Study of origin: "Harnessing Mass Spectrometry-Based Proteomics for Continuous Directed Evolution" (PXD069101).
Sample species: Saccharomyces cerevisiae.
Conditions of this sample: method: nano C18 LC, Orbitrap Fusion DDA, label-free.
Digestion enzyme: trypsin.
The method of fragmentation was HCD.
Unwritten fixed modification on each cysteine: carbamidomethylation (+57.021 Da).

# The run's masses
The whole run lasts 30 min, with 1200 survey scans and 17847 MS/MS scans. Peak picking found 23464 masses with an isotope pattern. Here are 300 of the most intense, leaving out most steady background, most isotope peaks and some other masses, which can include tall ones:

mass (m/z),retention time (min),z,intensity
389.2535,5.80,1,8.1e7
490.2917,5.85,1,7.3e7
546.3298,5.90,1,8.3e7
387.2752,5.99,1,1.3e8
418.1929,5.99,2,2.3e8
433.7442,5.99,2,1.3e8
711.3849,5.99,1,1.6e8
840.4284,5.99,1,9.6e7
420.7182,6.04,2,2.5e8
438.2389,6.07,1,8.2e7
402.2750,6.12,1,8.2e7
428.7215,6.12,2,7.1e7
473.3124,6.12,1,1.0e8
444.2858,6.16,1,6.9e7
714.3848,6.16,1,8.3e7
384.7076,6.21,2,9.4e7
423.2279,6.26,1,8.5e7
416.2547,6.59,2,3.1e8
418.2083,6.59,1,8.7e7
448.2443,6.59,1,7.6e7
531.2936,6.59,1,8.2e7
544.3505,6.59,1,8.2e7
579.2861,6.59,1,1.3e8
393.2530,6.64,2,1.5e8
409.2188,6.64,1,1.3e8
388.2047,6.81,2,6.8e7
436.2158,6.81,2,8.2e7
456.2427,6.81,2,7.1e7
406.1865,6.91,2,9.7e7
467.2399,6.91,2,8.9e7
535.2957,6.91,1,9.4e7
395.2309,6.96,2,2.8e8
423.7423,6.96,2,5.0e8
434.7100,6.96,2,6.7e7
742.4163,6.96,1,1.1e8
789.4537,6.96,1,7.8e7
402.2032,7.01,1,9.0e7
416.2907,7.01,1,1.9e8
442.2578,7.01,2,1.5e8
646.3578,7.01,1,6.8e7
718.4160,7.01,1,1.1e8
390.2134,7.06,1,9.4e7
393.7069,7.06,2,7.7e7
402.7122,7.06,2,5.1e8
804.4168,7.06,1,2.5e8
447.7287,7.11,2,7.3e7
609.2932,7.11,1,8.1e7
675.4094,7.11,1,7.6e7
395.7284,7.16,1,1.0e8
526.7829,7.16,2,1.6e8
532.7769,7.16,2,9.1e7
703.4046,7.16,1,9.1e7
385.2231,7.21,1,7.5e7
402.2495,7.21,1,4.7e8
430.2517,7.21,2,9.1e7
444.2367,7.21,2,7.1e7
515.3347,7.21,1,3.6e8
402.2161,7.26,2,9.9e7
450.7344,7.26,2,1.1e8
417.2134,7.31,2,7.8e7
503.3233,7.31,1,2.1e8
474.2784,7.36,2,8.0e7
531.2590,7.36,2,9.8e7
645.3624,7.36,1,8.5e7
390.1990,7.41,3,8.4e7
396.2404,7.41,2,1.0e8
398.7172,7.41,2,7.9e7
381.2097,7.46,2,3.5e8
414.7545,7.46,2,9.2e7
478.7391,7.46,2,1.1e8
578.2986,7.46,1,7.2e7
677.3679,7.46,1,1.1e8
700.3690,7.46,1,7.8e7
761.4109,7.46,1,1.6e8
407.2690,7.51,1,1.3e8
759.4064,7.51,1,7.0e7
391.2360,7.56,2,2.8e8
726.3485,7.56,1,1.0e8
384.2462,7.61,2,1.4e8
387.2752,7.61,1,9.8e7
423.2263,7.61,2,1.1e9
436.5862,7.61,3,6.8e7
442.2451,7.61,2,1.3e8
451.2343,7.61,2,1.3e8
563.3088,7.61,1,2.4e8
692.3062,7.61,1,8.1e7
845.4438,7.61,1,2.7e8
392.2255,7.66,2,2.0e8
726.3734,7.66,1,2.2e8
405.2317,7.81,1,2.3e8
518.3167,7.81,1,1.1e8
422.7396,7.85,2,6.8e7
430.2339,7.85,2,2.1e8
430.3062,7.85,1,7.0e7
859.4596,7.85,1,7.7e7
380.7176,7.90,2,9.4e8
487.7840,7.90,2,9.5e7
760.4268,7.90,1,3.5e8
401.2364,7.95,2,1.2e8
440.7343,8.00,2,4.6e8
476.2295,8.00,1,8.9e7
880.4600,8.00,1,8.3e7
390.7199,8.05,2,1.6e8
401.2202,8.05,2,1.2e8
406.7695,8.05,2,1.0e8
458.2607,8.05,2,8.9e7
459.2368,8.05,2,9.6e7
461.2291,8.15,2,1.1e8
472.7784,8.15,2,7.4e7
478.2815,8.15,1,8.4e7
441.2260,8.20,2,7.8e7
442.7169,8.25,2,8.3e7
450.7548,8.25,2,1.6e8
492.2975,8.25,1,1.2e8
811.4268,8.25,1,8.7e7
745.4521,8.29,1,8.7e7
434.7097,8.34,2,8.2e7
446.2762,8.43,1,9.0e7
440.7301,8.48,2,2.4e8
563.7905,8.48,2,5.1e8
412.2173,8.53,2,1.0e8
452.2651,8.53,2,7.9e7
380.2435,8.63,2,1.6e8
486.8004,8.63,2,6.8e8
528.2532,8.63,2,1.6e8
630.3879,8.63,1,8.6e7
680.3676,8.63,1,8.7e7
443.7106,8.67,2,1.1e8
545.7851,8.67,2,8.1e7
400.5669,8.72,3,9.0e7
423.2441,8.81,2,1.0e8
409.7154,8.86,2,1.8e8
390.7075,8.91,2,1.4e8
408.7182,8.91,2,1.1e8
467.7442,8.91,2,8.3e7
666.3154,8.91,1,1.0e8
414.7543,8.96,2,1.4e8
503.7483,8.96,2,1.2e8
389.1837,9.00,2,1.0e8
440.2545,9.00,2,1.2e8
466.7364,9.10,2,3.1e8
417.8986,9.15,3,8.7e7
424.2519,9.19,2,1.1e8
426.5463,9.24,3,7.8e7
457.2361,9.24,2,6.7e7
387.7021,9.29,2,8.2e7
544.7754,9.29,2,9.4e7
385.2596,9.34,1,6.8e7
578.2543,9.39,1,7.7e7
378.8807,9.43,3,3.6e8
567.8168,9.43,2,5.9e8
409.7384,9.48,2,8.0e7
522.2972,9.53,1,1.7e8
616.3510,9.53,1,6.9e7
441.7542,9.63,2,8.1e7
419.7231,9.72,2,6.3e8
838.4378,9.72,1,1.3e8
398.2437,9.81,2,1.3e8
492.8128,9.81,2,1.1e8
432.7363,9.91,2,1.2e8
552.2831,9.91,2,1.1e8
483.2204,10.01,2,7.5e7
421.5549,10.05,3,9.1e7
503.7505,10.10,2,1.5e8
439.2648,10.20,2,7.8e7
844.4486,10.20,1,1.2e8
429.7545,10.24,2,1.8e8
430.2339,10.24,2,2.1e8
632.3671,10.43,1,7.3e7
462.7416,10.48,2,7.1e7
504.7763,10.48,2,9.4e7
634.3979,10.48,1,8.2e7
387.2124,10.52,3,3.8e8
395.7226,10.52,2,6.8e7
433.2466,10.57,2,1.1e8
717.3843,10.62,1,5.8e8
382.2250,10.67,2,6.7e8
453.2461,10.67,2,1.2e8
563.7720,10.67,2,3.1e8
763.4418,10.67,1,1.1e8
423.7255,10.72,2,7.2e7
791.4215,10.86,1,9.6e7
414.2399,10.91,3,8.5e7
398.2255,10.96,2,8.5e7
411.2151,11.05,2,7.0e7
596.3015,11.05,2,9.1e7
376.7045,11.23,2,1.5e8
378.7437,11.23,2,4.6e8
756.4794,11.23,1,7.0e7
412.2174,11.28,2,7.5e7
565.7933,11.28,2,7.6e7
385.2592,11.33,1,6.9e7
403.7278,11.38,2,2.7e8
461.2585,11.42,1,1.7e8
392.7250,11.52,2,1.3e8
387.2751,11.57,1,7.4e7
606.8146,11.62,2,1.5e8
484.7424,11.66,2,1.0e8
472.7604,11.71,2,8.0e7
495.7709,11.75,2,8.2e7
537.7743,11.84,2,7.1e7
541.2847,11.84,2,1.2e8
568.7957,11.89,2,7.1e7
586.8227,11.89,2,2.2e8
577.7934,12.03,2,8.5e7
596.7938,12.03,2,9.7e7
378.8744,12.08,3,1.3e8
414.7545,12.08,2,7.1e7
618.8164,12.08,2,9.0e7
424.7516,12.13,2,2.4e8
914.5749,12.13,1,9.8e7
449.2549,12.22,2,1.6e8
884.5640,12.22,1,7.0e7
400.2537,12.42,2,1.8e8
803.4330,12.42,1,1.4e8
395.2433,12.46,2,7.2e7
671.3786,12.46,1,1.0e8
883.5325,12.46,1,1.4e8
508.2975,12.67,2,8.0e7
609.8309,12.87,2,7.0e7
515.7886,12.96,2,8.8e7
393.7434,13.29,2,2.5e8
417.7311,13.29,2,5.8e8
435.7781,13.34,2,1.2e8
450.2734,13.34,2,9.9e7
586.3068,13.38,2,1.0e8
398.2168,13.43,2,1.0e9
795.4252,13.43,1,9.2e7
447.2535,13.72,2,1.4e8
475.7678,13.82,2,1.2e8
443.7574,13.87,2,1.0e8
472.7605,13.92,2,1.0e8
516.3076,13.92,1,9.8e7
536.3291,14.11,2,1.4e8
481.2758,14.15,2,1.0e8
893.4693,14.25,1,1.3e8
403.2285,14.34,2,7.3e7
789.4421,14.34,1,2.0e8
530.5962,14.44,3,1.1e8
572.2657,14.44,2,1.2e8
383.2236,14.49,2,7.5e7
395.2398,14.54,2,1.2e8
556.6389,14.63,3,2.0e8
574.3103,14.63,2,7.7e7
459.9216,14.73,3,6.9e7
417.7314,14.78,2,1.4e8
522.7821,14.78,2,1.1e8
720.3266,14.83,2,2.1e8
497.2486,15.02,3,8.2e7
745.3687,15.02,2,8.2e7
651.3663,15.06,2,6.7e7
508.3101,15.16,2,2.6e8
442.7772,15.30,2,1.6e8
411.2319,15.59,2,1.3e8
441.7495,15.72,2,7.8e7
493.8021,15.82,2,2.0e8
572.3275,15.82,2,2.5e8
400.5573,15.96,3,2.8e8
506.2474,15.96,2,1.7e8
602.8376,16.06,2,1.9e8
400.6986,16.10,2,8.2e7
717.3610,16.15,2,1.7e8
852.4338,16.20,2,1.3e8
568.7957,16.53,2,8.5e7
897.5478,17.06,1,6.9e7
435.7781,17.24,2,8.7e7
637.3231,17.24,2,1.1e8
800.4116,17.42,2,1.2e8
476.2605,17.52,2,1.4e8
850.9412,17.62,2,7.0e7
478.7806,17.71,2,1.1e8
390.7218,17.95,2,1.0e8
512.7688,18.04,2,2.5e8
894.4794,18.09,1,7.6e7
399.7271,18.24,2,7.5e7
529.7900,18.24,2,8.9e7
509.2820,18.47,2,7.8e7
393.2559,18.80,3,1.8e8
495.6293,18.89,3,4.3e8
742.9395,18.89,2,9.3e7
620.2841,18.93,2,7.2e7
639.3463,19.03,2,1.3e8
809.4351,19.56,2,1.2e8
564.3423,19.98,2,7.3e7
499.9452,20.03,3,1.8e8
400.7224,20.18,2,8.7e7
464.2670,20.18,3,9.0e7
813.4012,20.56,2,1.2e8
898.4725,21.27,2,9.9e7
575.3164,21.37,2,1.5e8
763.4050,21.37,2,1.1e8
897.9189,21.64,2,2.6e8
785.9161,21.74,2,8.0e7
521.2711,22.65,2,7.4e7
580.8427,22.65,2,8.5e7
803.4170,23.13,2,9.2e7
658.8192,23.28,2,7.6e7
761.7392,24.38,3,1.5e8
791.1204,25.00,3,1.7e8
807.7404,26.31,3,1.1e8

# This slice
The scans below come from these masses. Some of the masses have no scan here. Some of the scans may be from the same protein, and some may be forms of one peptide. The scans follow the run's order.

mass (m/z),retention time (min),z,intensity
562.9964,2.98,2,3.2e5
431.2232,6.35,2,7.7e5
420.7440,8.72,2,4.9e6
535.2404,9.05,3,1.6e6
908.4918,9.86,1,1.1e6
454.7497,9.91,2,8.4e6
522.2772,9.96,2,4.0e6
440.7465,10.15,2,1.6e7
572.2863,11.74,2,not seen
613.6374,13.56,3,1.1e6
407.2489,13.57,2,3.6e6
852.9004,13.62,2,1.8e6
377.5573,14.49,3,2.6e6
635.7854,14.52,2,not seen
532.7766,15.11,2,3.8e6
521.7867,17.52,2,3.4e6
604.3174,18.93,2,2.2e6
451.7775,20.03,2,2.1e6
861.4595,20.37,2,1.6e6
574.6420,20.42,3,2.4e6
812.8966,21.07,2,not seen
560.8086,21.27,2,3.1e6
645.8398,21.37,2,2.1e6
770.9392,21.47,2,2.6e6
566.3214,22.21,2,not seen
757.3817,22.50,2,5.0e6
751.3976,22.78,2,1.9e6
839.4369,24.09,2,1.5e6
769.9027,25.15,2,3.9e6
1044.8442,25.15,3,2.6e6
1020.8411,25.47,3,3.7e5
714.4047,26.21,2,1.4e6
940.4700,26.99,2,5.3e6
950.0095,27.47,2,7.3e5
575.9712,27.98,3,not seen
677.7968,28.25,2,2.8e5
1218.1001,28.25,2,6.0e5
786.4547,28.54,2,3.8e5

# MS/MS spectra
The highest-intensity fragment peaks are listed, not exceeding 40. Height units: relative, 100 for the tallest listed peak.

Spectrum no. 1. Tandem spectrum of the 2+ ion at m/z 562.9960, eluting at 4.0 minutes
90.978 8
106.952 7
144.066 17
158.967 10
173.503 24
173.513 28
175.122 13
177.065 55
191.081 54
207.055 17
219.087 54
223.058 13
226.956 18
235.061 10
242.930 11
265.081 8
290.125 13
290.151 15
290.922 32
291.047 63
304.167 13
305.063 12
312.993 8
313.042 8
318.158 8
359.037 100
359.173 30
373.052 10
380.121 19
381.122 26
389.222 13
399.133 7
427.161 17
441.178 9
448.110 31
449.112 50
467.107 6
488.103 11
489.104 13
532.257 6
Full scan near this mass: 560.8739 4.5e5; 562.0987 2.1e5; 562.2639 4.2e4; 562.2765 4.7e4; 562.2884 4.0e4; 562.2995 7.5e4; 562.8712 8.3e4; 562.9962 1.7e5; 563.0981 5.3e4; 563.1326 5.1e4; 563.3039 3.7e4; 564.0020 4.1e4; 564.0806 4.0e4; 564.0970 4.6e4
Identified fragments: -
Best candidate: not identified

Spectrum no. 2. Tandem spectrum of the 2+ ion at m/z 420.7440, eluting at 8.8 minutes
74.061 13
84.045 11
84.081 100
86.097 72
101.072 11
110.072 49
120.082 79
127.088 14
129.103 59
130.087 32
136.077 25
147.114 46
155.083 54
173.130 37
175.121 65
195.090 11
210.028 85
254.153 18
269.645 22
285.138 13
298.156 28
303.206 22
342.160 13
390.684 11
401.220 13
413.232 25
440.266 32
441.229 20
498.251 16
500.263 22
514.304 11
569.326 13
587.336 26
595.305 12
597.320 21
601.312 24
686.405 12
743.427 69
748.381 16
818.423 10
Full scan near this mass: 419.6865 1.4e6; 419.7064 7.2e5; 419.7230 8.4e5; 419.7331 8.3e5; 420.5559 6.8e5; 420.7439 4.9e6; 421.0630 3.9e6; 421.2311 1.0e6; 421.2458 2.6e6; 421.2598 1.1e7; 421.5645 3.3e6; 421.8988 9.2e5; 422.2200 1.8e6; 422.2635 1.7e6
Identified fragments: y(1) +K at 147.11, y(3) +GV at 303.21, y(4) +H at 440.27, y(5) +F at 587.34, y(6) +V at 686.41, y(7) +G at 743.43, b(2) +PG at 155.08, b(3) +V at 254.15, b(4) +F at 401.22, b(5)^2+ +H at 269.65, b(6) +G at 595.31, b(6)^2+ at 298.16, y(1)-18 at 129.10, y(1)-17 at 130.09, a(2) at 127.09, int. HG at 195.09, int. FH at 285.14, int. FHG at 342.16, int. GVFH at 441.23, immonium K-17 at 84.08, immonium H at 110.07, immonium F at 120.08
Best candidate: PGVFHGVK 0.99
Source protein: Tryptophan synthase (TRP5, P00931)

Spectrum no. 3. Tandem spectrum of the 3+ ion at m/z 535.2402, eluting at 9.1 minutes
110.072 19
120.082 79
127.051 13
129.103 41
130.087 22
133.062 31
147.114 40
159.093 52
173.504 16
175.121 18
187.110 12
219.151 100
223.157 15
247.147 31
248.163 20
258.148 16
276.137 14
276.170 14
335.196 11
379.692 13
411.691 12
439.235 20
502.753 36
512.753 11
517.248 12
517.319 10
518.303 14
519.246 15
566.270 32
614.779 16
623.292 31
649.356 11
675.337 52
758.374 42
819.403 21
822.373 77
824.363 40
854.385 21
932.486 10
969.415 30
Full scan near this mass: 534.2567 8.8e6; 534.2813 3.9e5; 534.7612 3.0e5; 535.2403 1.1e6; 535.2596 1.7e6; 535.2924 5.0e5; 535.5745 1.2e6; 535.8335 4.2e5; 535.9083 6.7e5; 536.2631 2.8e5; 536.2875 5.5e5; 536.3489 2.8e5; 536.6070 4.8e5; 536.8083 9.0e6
Identified fragments: y(1) +K at 147.11, y(2) +T at 248.16, y(3) +S at 335.20, y(6) +TNV at 649.36, y(11)^2+ at 566.27, y(12)^2+ +N at 623.29, y(1)-18 at 129.10, y(1)-17 at 130.09, y(12)-17^2+ at 614.78, immonium H at 110.07
Best candidate: GDWNGAGCHTNVSTK 0.90
Source protein: Glutamine synthetase (GLN1, P32288)

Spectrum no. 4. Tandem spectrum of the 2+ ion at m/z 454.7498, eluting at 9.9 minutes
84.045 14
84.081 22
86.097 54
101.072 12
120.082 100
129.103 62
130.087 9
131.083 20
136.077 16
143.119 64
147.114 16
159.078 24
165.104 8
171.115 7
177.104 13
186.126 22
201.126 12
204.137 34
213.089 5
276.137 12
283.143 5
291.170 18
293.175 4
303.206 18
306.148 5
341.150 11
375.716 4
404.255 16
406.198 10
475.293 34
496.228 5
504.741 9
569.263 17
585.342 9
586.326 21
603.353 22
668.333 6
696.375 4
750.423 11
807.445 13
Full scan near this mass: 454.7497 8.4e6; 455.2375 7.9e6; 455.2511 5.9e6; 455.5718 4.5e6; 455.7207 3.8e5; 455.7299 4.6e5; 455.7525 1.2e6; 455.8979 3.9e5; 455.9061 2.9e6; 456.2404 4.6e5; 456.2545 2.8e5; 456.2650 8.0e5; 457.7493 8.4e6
Identified fragments: y(1) +K at 147.11, y(2) +G at 204.14, y(3) +V at 303.21, y(4) +T at 404.26, y(5) +A at 475.29, y(6) +Q at 603.35, y(7) +F at 750.42, y(7)^2+ at 375.72, y(8) +G at 807.45, b(2) +TG at 159.08, b(3) +F at 306.15, y(1)-18 at 129.10, y(1)-17 at 130.09, y(2)-18 at 186.13, y(6)-18 at 585.34, y(6)-17 at 586.33, y(6)-18^2+ at 293.18, a(2) at 131.08, int. TV at 201.13, int. FQ at 276.14, immonium Q-17 at 84.05, immonium K-17 at 84.08, immonium Q at 101.07, immonium F at 120.08
Best candidate: TGFQATVGK 0.99
Source protein: Eukaryotic translation initiation factor 2 subunit beta (SUI3, P09064)

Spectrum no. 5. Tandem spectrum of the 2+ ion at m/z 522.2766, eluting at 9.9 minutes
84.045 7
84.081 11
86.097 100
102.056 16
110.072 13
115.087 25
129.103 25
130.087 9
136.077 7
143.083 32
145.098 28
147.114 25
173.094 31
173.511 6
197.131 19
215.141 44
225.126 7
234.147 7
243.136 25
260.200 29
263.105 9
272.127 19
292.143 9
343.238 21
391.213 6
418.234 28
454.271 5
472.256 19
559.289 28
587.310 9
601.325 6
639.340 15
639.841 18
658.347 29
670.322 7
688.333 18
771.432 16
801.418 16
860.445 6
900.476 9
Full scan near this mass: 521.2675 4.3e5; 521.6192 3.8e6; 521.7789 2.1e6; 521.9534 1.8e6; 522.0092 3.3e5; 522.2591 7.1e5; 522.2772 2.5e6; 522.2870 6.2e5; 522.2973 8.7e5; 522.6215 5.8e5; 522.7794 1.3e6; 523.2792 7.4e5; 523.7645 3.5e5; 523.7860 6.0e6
Identified fragments: y(1) +K at 147.11, y(4) +PNN at 472.26, y(5) +S at 559.29, y(6) +E at 688.33, y(7) +L at 801.42, b(2) +EL at 243.14, y(1)-18 at 129.10, y(1)-17 at 130.09, y(6)-18 at 670.32, b(2)-18 at 225.13, a(1) at 102.06, a(2) at 215.14, immonium E-18 at 84.05, immonium K-17 at 84.08, immonium L/I at 86.10
Best candidate: ELLESPNNK 0.99
Source protein: Aldehyde reductase YPR1 (YPR1, Q12458)

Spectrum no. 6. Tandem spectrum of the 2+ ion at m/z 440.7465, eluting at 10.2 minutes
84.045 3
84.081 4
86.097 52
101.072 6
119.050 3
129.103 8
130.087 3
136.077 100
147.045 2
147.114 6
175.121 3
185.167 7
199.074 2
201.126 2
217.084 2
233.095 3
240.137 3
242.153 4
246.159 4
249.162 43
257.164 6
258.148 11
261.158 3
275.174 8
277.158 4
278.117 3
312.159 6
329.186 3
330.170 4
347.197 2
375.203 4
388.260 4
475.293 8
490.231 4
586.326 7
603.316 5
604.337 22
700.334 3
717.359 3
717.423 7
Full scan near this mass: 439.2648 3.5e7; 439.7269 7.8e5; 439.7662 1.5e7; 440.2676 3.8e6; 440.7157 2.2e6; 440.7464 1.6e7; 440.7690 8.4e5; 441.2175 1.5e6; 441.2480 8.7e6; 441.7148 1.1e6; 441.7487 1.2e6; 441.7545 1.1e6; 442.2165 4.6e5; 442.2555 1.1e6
Identified fragments: y(1) +K at 147.11, y(2) +Q at 275.17, y(3) +L at 388.26, y(4) +S at 475.29, y(5) +E at 604.34, y(6) +I at 717.42, b(2) +YI at 277.16, y(1)-18 at 129.10, y(1)-17 at 130.09, y(2)-18 at 257.16, y(2)-17 at 258.15, y(5)-18 at 586.33, b(6)-17 at 717.36, a(2) at 249.16, int. ES-18 at 199.07, int. SL at 201.13, int. ES at 217.08, int. LQ at 242.15, int. IES-18 at 312.16, int. SLQ at 329.19, int. IES at 330.17, immonium E-18 at 84.05, immonium K-17 at 84.08, immonium L/I at 86.10, immonium Q at 101.07, immonium Y at 136.08
Best candidate: YIESLQK 0.99
Source protein: Acetyl-CoA carboxylase (ACC1, Q00955)

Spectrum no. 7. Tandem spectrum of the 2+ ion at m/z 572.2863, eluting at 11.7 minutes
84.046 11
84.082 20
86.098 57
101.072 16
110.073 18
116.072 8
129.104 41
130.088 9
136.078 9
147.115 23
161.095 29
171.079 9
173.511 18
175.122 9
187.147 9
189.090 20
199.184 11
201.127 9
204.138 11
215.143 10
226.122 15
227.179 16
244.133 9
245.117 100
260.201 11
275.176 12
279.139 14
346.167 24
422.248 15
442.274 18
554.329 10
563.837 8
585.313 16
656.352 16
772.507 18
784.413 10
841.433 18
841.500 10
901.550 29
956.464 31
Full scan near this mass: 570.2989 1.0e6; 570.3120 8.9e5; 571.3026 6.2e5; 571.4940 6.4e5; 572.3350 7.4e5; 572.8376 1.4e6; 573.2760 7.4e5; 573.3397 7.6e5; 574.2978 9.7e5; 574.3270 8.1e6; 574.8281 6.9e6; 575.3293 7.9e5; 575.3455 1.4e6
Identified fragments: y(1) +K at 147.12, y(2) +G at 204.14, y(3) +A at 275.18, y(4) +F at 422.25, y(5) +Y at 585.31, y(6) +A at 656.35, y(8) +GA at 784.41, y(9) +G at 841.43, b(2) +TS at 189.09, y(1)-18 at 129.10, y(1)-17 at 130.09, b(2)-18 at 171.08, a(2) at 161.10, immonium K-17 at 84.08, immonium Y at 136.08
Best candidate: TSNGGAAYFAGK 0.90
Source protein: Fructose-bisphosphate aldolase (FBA1, P14540)

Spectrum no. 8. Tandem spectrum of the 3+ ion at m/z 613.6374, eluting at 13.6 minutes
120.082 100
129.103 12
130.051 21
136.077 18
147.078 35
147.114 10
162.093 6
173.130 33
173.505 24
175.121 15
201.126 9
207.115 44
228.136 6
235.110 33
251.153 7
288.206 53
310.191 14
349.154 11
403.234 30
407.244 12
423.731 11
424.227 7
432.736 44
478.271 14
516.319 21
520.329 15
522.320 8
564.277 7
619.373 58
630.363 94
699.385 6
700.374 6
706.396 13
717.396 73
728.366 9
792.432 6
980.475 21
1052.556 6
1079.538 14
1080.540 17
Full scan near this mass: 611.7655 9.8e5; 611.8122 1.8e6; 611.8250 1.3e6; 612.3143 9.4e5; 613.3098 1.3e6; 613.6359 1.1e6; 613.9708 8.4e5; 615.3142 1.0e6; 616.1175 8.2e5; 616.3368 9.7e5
Identified fragments: y(1) +R at 175.12, y(2) +L at 288.21, y(4) +PH at 522.32, y(5) +P at 619.37, y(5)^2+ at 310.19, b(2) +SI at 201.13, a(2) at 173.13, immonium Y at 136.08
Best candidate: SINDNNENGYVPPHLR 0.90
Source protein: ATP-dependent RNA helicase DED1 (DED1, P06634)

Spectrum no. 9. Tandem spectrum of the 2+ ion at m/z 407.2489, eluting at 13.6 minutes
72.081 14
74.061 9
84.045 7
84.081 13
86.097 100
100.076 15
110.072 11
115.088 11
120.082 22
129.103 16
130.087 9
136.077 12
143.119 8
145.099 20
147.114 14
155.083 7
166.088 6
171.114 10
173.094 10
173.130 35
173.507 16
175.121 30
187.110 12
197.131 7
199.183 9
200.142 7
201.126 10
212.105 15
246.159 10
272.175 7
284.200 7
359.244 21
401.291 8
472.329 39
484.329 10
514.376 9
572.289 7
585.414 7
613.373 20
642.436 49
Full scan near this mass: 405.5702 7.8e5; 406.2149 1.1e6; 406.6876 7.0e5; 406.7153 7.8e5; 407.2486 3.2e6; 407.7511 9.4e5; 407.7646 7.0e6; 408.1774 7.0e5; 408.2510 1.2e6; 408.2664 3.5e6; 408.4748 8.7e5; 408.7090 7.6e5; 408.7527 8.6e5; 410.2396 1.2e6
Identified fragments: y(1) +R at 175.12, y(2) +P at 272.18, y(4) +VI at 484.33, y(5) +E at 613.37, b(2) +SL at 201.13, a(2) at 173.13, immonium V at 72.08, immonium E-18 at 84.05, immonium L/I at 86.10
Best candidate: SLEVIPR 0.45 or something else 0.55
Source protein: Acetyl-CoA carboxylase (ACC1, Q00955), if the peptide is right

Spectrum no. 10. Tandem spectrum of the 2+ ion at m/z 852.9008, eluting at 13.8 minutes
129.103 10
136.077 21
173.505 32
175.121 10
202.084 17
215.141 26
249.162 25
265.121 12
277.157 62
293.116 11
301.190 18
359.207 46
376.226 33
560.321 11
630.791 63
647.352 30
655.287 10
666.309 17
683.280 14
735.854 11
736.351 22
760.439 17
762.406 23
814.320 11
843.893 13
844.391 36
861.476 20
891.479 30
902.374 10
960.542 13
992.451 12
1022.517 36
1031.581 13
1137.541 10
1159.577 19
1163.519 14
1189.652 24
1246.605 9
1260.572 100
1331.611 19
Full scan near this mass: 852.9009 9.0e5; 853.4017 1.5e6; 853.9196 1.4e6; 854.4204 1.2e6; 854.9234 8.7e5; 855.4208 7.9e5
Identified fragments: y(1) +R at 175.12, y(5) at 560.32, y(6) +S at 647.35, y(7) +L at 760.44, y(8) +M at 891.48, y(9) +M at 1022.52, y(10) +H at 1159.58, y(11) +S at 1246.61, b(6) at 683.28, b(7) +M at 814.32, y(13)-18^2+ at 735.85, y(13)-17^2+ at 736.35, a(6) at 655.29, prec-18^2+ at 843.89, prec-17^2+ at 844.39
Best candidate: TDQNSHMMLSGNLTR 0.99
Source protein: F-actin-capping protein subunit beta (CAP2, P13517)

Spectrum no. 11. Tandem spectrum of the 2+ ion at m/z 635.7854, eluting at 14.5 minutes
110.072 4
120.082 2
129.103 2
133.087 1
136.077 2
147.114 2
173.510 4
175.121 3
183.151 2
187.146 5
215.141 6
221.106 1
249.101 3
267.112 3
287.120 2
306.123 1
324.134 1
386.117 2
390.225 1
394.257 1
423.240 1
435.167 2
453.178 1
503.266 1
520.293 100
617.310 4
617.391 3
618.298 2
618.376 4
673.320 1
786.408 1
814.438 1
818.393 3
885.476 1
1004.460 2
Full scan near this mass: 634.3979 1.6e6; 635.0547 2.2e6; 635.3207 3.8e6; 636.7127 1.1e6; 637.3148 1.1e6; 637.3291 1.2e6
Identified fragments: y(2) +HM at 287.12, y(7) at 818.39, y(9) +GE at 1004.46, b(2) +EH at 267.11, b(3) +G at 324.13, b(4) +E at 453.18, b(2)-18 at 249.10, b(3)-18 at 306.12, b(4)-18 at 435.17, immonium H at 110.07, immonium F at 120.08
Best candidate: EHGEPLFSSHM 0.80 or something else 0.20
Source protein: Fructose-bisphosphate aldolase (FBA1, P14540), if the peptide is right

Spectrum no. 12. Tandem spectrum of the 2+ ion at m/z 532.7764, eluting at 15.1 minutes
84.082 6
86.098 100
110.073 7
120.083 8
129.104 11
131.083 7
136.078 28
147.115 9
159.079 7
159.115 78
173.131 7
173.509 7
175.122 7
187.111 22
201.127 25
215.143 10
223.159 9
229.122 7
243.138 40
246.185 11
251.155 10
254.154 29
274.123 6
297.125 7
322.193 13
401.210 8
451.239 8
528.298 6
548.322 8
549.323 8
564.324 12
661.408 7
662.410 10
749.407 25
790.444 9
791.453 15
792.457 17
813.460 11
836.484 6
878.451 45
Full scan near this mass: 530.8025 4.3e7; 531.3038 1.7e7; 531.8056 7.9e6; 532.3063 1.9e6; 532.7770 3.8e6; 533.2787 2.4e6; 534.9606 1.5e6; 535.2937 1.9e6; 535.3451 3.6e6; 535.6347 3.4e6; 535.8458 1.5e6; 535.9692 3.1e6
Identified fragments: y(1) +R at 175.12, y(2) +F at 322.19, y(3) +E at 451.24, y(4) +L at 564.32, y(6) +GQ at 749.41, y(7) +E at 878.45, b(2) +SV at 187.11, a(2) at 159.12, int. VE-28 at 201.13, int. LE-28 at 215.14, int. VE at 229.12, int. LE at 243.14, immonium L/I at 86.10, immonium F at 120.08
Best candidate: SVEGQLEFR 0.99
Source protein: ATP-dependent molecular chaperone HSC82 (HSC82, P15108) (or a close relative)

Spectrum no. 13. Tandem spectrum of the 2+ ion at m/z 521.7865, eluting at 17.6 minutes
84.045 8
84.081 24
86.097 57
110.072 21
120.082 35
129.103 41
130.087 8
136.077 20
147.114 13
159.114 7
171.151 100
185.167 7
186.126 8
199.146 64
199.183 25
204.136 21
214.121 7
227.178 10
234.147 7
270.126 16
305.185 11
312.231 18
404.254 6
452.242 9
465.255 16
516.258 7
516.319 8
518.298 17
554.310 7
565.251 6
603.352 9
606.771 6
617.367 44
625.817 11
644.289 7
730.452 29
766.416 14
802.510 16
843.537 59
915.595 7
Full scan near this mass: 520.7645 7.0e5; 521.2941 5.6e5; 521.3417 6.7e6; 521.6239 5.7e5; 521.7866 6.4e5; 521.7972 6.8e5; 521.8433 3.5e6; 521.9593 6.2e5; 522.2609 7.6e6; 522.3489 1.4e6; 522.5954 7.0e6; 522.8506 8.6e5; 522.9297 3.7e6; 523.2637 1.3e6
Identified fragments: y(1) +K at 147.11, y(2) +S at 234.15, y(5) +ING at 518.30, y(1)-18 at 129.10, y(1)-17 at 130.09, immonium K-17 at 84.08, immonium L/I at 86.10, immonium F at 120.08, immonium Y at 136.08
Best candidate: YTLFINGSK 0.85 or something else 0.15
Source protein: Acetyl-CoA carboxylase (ACC1, Q00955)

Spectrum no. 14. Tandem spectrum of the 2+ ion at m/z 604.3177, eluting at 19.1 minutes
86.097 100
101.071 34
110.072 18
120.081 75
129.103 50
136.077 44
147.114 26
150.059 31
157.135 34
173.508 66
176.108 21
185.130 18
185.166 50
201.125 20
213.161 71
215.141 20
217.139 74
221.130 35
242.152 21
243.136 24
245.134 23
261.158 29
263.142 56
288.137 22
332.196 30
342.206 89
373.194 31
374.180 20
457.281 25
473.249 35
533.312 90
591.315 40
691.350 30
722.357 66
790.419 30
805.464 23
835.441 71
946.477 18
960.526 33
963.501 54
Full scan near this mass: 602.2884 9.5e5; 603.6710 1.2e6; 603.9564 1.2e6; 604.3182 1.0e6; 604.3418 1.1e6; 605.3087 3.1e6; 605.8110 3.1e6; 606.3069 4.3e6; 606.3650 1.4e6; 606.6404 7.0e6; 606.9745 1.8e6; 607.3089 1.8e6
Identified fragments: y(5) at 591.32, y(6) +M at 722.36, y(7) +L at 835.44, y(8) +Q at 963.50, b(2) +ML at 245.13, b(3) +Q at 373.19, y(8)-17 at 946.48, y(8)-18^2+ at 473.25, a(2) at 217.14, immonium L/I at 86.10, immonium Q at 101.07
Best candidate: MLQLMSETVR 0.90
Source protein: Mitochondrial-processing peptidase subunit alpha (MAS2, P11914)

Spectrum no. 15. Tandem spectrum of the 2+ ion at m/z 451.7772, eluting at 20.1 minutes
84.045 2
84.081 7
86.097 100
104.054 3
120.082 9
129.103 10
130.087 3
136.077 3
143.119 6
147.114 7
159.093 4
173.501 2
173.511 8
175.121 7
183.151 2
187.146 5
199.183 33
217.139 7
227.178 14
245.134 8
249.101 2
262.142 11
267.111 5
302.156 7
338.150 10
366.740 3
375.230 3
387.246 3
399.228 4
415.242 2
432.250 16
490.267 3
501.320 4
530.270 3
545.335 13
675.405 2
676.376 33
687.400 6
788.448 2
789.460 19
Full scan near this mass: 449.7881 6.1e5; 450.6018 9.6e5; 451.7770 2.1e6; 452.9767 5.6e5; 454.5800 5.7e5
Identified fragments: y(1) +K at 147.11, y(2) +D at 262.14, y(3) +L at 375.23, y(4) +G at 432.25, y(5) +L at 545.34, y(6) +M at 676.38, y(7) +L at 789.46, b(2) +IL at 227.18, y(1)-18 at 129.10, y(1)-17 at 130.09, a(2) at 199.18, int. LM-28 at 217.14, int. LM at 245.13, int. MLG at 302.16, int. LGLD at 399.23, int. LMLG at 415.24, immonium K-17 at 84.08, immonium L/I at 86.10, immonium M at 104.05
Best candidate: ILMLGLDK 0.99
Source protein: ADP-ribosylation factor 3 (ARF3, P40994)

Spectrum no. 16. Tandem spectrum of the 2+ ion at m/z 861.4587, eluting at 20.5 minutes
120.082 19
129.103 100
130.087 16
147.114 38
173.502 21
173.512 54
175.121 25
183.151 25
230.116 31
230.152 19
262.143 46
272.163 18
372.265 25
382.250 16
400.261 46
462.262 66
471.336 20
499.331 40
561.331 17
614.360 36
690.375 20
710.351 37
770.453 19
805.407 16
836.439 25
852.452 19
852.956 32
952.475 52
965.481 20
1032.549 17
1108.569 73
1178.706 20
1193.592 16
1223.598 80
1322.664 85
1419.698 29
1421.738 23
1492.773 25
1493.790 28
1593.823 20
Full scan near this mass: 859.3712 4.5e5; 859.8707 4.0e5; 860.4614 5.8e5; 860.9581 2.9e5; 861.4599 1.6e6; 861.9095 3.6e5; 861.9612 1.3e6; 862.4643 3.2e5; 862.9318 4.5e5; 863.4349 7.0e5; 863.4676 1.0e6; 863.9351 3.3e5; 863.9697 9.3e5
Identified fragments: y(1) +K at 147.11, y(2) +D at 262.14, y(4) +SL at 462.26, y(5) +V at 561.33, y(6) +E at 690.38, y(7) +D at 805.41, y(8) +F at 952.48, y(10) +GV at 1108.57, y(11) +D at 1223.60, y(12) +V at 1322.66, y(13) +V at 1421.74, y(14) +A at 1492.77, y(15) +T at 1593.82, b(2) +KT at 230.15, b(4) +AV at 400.26, b(5) +V at 499.33, b(6) +D at 614.36, b(8) +GV at 770.45, b(10) +FD at 1032.55, y(1)-18 at 129.10, y(1)-17 at 130.09, b(4)-18 at 382.25, a(4) at 372.27, a(5) at 471.34, prec-18^2+ at 852.45, prec-17^2+ at 852.96, int. TAV at 272.16, immonium F at 120.08
Best candidate: KTAVVDGVFDEVSLDK 0.99
Source protein: Peroxiredoxin TSA1 (TSA1, P34760)

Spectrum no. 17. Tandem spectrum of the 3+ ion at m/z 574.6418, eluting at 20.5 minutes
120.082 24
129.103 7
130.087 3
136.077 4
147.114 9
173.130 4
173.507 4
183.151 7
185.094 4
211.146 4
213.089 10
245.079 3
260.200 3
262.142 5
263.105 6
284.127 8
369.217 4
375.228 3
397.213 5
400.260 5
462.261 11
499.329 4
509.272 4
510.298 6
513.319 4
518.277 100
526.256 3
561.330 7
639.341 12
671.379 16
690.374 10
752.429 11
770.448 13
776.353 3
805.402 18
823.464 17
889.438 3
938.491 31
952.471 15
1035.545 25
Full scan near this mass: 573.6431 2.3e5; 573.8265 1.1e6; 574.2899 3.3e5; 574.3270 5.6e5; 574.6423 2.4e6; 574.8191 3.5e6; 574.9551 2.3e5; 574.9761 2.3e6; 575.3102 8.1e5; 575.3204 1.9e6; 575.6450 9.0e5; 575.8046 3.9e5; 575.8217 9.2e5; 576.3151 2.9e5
Same neutral mass as scan 16, in a different charge state and at about the same time. Recurring here: that scan's b(8), y(1), y(2), y(4), y(5), y(6), y(7) and y(8).
Identified fragments: y(1) +K at 147.11, y(2) +D at 262.14, y(3) +L at 375.23, y(4) +S at 462.26, y(5) +V at 561.33, y(6) +E at 690.37, y(7) +D at 805.40, y(8) +F at 952.47, b(4) at 400.26, b(5) +V at 499.33, b(7) +DG at 671.38, b(8) +V at 770.45, y(1)-18 at 129.10, y(1)-17 at 130.09, immonium F at 120.08
Best candidate: KTAVVDGVFDEVSLDK 0.99
Source protein: Peroxiredoxin TSA1 (TSA1, P34760)
Probable second peptide in the scan: IPDAIESYIK/2 at m/z 574.82, with b(2) at 211.15, y(2) at 260.20, b(4) at 397.21, b(5) at 510.30, b(6) at 639.34, y(6) at 752.43, y(7) at 823.46, b(8) at 889.44, y(8) at 938.49, y(9) at 1035.55

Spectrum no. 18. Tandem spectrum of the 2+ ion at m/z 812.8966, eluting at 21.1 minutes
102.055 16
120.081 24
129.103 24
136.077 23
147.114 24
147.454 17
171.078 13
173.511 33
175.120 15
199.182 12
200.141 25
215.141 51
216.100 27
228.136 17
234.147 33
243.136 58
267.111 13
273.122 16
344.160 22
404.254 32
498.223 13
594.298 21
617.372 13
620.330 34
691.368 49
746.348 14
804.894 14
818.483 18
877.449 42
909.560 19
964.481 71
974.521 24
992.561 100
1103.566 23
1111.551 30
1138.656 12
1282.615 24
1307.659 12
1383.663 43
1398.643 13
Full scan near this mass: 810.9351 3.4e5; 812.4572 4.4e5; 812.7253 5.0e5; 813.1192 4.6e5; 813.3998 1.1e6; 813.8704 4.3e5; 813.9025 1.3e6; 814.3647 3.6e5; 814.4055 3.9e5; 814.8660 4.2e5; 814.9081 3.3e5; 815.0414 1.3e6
Identified fragments: y(1) +R at 175.12, y(8) at 974.52, y(9) +E at 1103.57, y(11) +GF at 1307.66, b(2)-18 at 171.08, immonium E at 102.06, immonium F at 120.08
Best candidate: STEGFESEEEILVR 0.75 or something else 0.25
Source protein: Acetyl-CoA carboxylase (ACC1, Q00955), if the peptide is right

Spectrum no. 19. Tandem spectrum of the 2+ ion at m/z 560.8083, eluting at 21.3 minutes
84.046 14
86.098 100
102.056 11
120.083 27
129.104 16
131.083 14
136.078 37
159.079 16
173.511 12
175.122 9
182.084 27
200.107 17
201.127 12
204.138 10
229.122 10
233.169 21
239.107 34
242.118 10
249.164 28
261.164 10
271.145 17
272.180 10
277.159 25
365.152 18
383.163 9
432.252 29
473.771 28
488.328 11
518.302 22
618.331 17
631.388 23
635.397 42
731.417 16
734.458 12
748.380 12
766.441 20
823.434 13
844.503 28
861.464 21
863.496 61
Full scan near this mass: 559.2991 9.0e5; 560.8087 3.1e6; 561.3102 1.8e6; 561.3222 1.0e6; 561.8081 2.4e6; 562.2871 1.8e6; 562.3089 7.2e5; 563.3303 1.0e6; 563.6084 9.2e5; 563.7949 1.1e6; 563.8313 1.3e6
Identified fragments: y(1) +Y at 182.08, y(2) +G at 239.11, y(4) +GS at 383.16, b(2) +AQ at 200.11, b(3) +A at 271.15, y(4)-18 at 365.15, immonium Q-17 at 84.05, immonium L/I at 86.10, immonium Y at 136.08
Best candidate: AQALAVAIGSGY 0.80 or something else 0.20
Source protein: Ketol-acid reductoisomerase, mitochondrial (ILV5, P06168), if the peptide is right

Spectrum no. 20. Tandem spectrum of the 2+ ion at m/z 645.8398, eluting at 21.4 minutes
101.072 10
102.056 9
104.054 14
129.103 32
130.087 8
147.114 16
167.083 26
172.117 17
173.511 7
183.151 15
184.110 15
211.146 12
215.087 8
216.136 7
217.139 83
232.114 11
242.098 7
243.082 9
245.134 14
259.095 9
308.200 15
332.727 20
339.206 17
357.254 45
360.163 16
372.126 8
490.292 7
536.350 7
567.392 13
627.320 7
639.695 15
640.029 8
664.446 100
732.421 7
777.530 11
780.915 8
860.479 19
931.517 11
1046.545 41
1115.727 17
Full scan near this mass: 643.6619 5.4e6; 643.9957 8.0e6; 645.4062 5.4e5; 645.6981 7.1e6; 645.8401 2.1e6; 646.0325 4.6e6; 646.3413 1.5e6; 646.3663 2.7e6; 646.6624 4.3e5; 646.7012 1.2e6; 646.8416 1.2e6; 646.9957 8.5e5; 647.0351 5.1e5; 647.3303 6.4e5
Identified fragments: y(1) +K at 147.11, y(4) +EIT at 490.29, y(6) +LE at 732.42, y(8) +GA at 860.48, y(9) +A at 931.52, y(10) +D at 1046.55, b(2) +MI at 245.13, b(3) +D at 360.16, y(1)-18 at 129.10, y(1)-17 at 130.09, a(2) at 217.14, immonium E at 102.06, immonium M at 104.05
Best candidate: MIDAGALEEITK 0.99
Source protein: Fatty acid synthase subunit alpha (FAS2, P19097)

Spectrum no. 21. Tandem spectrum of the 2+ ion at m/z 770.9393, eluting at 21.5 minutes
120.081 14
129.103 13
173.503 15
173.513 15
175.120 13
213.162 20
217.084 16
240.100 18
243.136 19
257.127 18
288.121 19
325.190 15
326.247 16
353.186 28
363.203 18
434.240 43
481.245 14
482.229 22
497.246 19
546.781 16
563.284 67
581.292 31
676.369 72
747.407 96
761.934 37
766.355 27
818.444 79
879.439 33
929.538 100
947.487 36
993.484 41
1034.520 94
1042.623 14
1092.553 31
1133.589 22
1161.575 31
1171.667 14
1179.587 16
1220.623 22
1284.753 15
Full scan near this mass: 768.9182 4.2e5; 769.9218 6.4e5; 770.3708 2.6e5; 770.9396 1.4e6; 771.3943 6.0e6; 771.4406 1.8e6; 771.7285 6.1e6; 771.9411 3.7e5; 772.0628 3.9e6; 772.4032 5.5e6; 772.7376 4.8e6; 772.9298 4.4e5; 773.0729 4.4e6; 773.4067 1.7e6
Identified fragments: y(9) at 929.54, y(10) +I at 1042.62, y(11) +E at 1171.67, y(12) +I at 1284.75, b(2) +QQ at 257.13, y(1)-18 at 129.10, b(2)-17 at 240.10, b(3)-17 at 353.19, b(4)-18 at 481.25, b(4)-17 at 482.23, prec-18^2+ at 761.93
Best candidate: QQIEIPEGVTVSIK 0.90
Source protein: Large ribosomal subunit protein uL6B (RPL9B, P51401)

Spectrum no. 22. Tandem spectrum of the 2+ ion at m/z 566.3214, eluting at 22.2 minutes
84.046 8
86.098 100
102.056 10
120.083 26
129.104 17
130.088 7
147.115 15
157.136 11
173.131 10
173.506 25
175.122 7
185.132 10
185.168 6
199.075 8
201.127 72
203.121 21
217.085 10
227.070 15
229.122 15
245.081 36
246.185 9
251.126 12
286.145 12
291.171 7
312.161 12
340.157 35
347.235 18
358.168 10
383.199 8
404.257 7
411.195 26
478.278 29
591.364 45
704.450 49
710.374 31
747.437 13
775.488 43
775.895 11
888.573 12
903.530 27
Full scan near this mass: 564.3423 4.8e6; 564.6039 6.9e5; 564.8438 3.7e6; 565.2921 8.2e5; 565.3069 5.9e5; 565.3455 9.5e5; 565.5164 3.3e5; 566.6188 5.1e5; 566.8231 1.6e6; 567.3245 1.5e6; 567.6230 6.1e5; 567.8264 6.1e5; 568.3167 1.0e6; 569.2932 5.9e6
Identified fragments: y(1) +K at 147.12, y(3) +SG at 291.17, y(4) +L at 404.26, y(7) +ETI at 747.44, y(9) +GV at 903.53, b(2) +DI at 229.12, b(3) +G at 286.15, y(1)-18 at 129.10, y(1)-17 at 130.09, a(2) at 201.13, immonium E-18 at 84.05, immonium L/I at 86.10, immonium E at 102.06
Best candidate: DIGVETILSGK 0.99
Source protein: Fatty acid synthase subunit alpha (FAS2, P19097)

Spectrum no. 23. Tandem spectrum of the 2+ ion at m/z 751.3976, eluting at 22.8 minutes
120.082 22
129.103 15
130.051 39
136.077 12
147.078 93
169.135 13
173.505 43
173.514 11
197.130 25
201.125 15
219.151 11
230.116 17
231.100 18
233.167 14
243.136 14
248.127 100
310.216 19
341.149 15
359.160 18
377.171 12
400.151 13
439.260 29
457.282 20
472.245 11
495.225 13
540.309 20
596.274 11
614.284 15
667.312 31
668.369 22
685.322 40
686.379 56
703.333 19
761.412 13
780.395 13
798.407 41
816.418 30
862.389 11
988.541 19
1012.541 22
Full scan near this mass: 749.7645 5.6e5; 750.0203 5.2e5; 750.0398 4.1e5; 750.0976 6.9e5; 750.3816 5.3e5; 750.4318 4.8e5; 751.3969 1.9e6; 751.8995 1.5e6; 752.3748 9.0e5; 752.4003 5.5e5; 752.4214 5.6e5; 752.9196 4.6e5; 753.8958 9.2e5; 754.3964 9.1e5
Identified fragments: y(7) at 761.41, y(9) +NI at 988.54, y(1)-18 at 129.10
Best candidate: IGDEVNIEVDLTGK 0.60 or something else 0.40
Source protein: Riboflavin synthase (RIB5, P38145), if the peptide is right

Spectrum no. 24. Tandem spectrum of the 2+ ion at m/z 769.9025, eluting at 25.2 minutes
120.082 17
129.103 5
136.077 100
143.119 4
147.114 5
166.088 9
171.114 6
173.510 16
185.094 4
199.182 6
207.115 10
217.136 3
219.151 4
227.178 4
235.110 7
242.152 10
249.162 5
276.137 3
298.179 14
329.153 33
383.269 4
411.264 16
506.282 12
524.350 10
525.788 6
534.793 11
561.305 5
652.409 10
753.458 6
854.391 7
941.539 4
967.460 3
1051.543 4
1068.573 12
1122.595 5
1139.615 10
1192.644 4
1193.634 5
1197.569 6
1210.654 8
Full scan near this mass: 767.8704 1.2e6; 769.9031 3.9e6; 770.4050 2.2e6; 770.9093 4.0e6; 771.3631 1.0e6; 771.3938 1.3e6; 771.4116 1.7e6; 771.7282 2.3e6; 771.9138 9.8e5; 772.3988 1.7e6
Identified fragments: y(1) +F at 166.09, y(2) +Y at 329.15, b(2) +SP at 185.09, b(3) +I at 298.18, b(4) +I at 411.26, b(5) +L at 524.35, b(6) +Q at 652.41, b(7) +T at 753.46, b(11) at 1068.57, b(12) +A at 1139.62, b(13) +A at 1210.65, b(11)-17 at 1051.54, b(12)-17 at 1122.60, b(13)-18 at 1192.64, b(13)-17 at 1193.63, a(4) at 383.27, int. II-28 at 199.18, int. AY-28 at 207.12, int. II at 227.18, int. AY at 235.11, int. LQ at 242.15, immonium F at 120.08, immonium Y at 136.08
Best candidate: SPIILQTSNGGAAYF 0.99
Source protein: Fructose-bisphosphate aldolase (FBA1, P14540)

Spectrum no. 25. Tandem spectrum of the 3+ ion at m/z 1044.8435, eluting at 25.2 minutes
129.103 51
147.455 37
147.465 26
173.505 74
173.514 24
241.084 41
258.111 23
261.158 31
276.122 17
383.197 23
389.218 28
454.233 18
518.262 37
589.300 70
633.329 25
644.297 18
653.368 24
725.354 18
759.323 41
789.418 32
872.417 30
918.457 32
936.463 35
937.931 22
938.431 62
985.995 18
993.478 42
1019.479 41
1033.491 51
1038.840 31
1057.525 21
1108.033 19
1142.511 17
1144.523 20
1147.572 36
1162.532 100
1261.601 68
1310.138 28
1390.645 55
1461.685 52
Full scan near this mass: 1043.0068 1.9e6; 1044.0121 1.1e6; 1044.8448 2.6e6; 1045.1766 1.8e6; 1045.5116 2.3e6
Identified fragments: y(2) +NK at 261.16, y(3) +Q at 389.22, y(4) +E at 518.26, y(5) +A at 589.30, y(7) +SI at 789.42, y(8) +E at 918.46, y(9) +D at 1033.49, y(10) +E at 1162.53, y(11) +V at 1261.60, y(12) +E at 1390.65, y(13) +A at 1461.69, y(19)^2+ at 993.48, y(20)^2+ +K at 1057.53, b(5) at 644.30, b(6) +D at 759.32, b(8) +LF at 1019.48, b(9) +K at 1147.57, b(17)^2+ at 936.46, b(18)^2+ +V at 986.00, b(20)^2+ +ED at 1108.03, y(1)-18 at 129.10, y(10)-18 at 1144.52, b(2)-18 at 241.08, prec-18^3+ at 1038.84, int. EQ at 258.11, int. PVGE at 383.20, int. PVGEA at 454.23
Best candidate: [Acetyl]-SEQKEDLFKPVGEAAAEVEDESIAEQNK 0.99
Source protein: Zinc finger chaperone ZPR1 (ZPR1, P53303)

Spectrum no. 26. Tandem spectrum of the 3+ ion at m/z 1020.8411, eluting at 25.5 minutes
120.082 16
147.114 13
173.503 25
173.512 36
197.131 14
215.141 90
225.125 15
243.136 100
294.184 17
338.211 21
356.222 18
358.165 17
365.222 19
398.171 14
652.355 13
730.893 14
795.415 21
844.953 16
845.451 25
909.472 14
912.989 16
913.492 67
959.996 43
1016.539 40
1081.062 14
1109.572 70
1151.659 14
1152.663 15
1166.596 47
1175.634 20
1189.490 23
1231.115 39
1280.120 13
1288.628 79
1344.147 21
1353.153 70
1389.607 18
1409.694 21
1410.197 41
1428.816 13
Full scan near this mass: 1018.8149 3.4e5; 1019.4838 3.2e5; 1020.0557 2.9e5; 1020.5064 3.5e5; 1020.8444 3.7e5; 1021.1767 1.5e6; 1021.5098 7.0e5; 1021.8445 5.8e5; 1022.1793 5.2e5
Identified fragments: y(1) +K at 147.11, y(2) +F at 294.18, y(3) +A at 365.22, y(6) +GMV at 652.36, y(12) at 1175.63, y(14)^2+ +RE at 730.89, y(15)^2+ +E at 795.42, y(16)^2+ +V at 844.95, y(17)^2+ +E at 909.47, y(18)^2+ +T at 960.00, y(19)^2+ +L at 1016.54, y(20)^2+ +E at 1081.06, y(21)^2+ +G at 1109.57, y(22)^2+ +N at 1166.60, y(23)^2+ +E at 1231.12, y(24)^2+ +D at 1288.63, y(25)^2+ +E at 1353.15, y(26)^2+ +I at 1409.69, b(2) +EL at 243.14, b(3) +I at 356.22, y(24)-17^2+ at 1280.12, y(25)-18^2+ at 1344.15, b(2)-18 at 225.13, b(3)-18 at 338.21, a(2) at 215.14, int. IED at 358.17, immonium F at 120.08, y(16)^2+ 13C at 845.45, y(26)^2+ 13C at 1410.20
Best candidate: ELIEDENGELTEVEREPGANAIGMVAFK 0.99
Source protein: Acetyl-CoA carboxylase (ACC1, Q00955)

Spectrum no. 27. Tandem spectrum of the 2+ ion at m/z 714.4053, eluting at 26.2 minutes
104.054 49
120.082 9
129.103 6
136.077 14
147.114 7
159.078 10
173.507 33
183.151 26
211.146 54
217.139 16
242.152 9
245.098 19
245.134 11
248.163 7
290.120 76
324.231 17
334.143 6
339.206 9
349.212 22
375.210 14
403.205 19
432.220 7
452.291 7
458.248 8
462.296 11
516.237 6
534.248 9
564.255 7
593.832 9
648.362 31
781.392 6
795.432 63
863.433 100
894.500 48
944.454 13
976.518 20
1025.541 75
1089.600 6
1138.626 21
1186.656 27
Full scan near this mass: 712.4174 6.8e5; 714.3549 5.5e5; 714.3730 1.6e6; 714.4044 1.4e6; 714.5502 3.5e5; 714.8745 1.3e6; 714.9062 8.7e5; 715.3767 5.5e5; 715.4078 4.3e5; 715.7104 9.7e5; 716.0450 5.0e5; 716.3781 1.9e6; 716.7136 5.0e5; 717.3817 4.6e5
Identified fragments: y(7) at 863.43, y(7)^2+ at 432.22, y(8) +I at 976.52, y(9) +I at 1089.60, y(10) +P at 1186.66, y(10)^2+ at 593.83, b(3) +GAL at 242.15, b(4) +P at 339.21, b(5) +I at 452.29, int. LPI at 324.23, immonium F at 120.08
Best candidate: GALPIIPEFVESR 0.90
Source protein: Uroporphyrinogen-III C-methyltransferase (MET1, P36150)

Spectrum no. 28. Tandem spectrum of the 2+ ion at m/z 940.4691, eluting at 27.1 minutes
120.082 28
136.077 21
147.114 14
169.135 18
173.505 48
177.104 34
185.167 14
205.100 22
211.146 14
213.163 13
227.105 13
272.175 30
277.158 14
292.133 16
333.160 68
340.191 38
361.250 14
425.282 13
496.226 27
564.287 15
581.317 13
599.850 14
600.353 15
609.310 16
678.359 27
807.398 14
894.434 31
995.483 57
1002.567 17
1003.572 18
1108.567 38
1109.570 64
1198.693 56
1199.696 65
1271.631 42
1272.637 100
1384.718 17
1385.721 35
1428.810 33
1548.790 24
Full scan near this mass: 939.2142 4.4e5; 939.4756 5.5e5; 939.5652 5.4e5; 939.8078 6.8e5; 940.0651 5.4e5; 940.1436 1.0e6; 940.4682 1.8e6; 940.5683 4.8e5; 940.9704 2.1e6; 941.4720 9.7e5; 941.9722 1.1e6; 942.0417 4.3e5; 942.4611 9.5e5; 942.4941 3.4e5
Identified fragments: y(1) +K at 147.11, y(3) +TL at 361.25, y(6) +GME at 678.36, y(7) +E at 807.40, y(8) +S at 894.43, y(9) +T at 995.48, y(10) +L at 1108.57, y(11) +Y at 1271.63, y(12) +L at 1384.72, b(2) +GF at 205.10, b(3) +Q at 333.16, b(4) +Y at 496.23, b(5) +L at 609.31, a(2) at 177.10, a(5) at 581.32, int. YL at 277.16, int. QY at 292.13, immonium F at 120.08, immonium Y at 136.08
Best candidate: GFQYLYLTSEGMETLK 0.99
Source protein: Acetyl-CoA carboxylase (ACC1, Q00955)

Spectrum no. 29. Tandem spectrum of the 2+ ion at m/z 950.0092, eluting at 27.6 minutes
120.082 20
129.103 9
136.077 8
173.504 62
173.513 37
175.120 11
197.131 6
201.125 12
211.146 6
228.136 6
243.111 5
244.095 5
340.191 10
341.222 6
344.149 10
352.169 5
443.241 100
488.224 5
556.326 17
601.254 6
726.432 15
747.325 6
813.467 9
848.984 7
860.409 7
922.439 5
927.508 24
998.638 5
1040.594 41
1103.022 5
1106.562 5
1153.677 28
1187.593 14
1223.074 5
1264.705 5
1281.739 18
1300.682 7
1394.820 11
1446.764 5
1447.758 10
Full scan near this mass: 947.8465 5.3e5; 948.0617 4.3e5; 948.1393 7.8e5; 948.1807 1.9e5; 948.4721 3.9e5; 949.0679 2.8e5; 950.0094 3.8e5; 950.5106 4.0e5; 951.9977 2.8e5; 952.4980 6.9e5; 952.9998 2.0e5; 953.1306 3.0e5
Identified fragments: y(1) +R at 175.12, y(4) +PGN at 443.24, y(5) +I at 556.33, y(7) +GI at 726.43, y(8) +S at 813.47, y(9) +N at 927.51, y(10) +L at 1040.59, y(11) +I at 1153.68, y(12) +Q at 1281.74, y(13) +L at 1394.82, y(12)-17 at 1264.71, b(6)-17 at 601.25, int. IP at 211.15, int. LN at 228.14, int. NGA at 243.11, int. ILN at 341.22
Best candidate: MMNGALQILNSGIIPGNR 0.99
Source protein: Fatty acid synthase subunit alpha (FAS2, P19097)

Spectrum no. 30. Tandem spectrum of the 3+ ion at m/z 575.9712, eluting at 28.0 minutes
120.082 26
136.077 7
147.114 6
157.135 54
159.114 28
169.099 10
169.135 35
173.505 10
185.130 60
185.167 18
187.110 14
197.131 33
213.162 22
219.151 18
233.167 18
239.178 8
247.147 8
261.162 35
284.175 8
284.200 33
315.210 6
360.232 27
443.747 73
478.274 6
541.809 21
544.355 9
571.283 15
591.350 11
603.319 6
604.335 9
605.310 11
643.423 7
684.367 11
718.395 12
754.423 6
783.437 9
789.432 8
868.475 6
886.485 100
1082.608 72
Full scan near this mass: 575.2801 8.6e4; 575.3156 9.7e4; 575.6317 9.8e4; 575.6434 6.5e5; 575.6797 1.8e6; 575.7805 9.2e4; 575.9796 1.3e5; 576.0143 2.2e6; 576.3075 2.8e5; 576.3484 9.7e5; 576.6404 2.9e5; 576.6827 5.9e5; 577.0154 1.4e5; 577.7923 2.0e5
Identified fragments: y(1) +K at 147.11, y(4) +SMI at 478.27, y(5) +I at 591.35, y(6) +Y at 754.42, a(2) at 187.11, immonium F at 120.08, immonium Y at 136.08
Best candidate: VDPLSQGGAFYISMIK 0.90
Source protein: Riboflavin synthase (RIB5, P38145)

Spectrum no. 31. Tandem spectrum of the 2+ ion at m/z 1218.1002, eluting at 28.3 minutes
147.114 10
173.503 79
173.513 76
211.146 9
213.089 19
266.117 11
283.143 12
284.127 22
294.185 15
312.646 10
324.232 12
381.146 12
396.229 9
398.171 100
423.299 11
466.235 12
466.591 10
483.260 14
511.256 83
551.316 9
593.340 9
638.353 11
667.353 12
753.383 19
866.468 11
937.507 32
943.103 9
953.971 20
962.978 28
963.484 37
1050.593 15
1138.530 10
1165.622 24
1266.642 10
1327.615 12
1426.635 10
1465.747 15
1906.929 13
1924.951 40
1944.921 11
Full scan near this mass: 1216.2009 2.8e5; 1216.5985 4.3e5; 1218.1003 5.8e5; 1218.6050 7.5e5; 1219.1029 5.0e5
Identified fragments: -
Best candidate: none found

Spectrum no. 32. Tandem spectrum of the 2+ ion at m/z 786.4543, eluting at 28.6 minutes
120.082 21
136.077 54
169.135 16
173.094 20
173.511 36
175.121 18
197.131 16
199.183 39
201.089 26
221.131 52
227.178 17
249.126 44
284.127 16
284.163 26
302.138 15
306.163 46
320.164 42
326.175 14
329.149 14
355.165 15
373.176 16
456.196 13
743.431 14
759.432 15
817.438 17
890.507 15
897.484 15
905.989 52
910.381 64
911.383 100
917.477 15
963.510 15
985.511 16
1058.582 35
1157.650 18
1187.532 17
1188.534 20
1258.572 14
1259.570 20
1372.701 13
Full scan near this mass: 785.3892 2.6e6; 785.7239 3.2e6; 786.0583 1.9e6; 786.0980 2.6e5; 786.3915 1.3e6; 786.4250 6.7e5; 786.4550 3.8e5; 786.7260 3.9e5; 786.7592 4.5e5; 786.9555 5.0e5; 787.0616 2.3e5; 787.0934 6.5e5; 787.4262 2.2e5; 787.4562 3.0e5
Identified fragments: y(7) at 817.44, y(9) +LQ at 1058.58, y(10) +V at 1157.65, b(3)-18 at 284.16
Best candidate: LSTLVLQLEDVVDK 0.60 or something else 0.40
Source protein: Coronin-like protein (CRN1, Q06440), if the peptide is right

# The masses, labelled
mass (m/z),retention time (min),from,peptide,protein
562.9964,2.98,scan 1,no label,-
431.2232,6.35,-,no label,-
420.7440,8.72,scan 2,PGVFHGVK,TRP5
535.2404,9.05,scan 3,GDWNGAGCHTNVSTK,GLN1
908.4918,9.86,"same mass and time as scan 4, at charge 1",TGFQATVGK,SUI3
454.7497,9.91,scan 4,TGFQATVGK,SUI3
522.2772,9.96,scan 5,ELLESPNNK,YPR1
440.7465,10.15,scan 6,YIESLQK,ACC1
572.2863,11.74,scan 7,TSNGGAAYFAGK,FBA1
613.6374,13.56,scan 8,SINDNNENGYVPPHLR,DED1
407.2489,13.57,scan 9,SLEVIPR (only a guess),"ACC1, if the peptide is right"
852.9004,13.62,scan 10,TDQNSHMMLSGNLTR,CAP2
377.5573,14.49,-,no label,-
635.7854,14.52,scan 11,EHGEPLFSSHM (uncertain),"FBA1, if the peptide is right"
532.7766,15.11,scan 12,SVEGQLEFR,HSC82 (or a close relative)
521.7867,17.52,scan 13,YTLFINGSK,ACC1
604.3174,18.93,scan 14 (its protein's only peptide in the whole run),MLQLMSETVR,MAS2 (rests on one peptide)
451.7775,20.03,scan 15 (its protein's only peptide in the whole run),ILMLGLDK,ARF3 (rests on one peptide)
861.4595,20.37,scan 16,KTAVVDGVFDEVSLDK,TSA1
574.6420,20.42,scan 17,KTAVVDGVFDEVSLDK,TSA1
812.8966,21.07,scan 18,STEGFESEEEILVR (uncertain),"ACC1, if the peptide is right"
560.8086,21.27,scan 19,AQALAVAIGSGY (uncertain),"ILV5, if the peptide is right"
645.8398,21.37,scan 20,MIDAGALEEITK,FAS2
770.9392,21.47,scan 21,QQIEIPEGVTVSIK,RPL9B
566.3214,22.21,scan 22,DIGVETILSGK,FAS2
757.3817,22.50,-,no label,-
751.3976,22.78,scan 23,IGDEVNIEVDLTGK (uncertain),"RIB5, if the peptide is right"
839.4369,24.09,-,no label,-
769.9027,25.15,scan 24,SPIILQTSNGGAAYF,FBA1
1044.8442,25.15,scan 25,[Acetyl]-SEQKEDLFKPVGEAAAEVEDESIAEQNK,ZPR1
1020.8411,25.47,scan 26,ELIEDENGELTEVEREPGANAIGMVAFK,ACC1
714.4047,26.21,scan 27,GALPIIPEFVESR,MET1
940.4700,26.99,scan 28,GFQYLYLTSEGMETLK,ACC1
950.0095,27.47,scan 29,MMNGALQILNSGIIPGNR,FAS2
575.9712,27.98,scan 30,VDPLSQGGAFYISMIK,RIB5
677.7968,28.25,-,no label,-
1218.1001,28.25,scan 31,no label,-
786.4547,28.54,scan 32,LSTLVLQLEDVVDK (uncertain),"CRN1, if the peptide is right"

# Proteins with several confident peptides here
- Scans 6, 13, 26 and 28: 4 peptides of Acetyl-CoA carboxylase (ACC1, Q00955). These scans cover residues 600-606, 642-650, 1541-1568 and 1652-1667 of its 2233 residues. Scans 9 and 18 may belong here too.
- Scans 7 and 24: 2 peptides of Fructose-bisphosphate aldolase (FBA1, P14540). These scans cover residues 56-73 of its 359 residues. Scan 11 may belong here too.
- Scans 20, 22 and 29: 3 peptides of Fatty acid synthase subunit alpha (FAS2, P19097). These scans cover residues 322-333, 1313-1323 and 1592-1609 of its 1887 residues.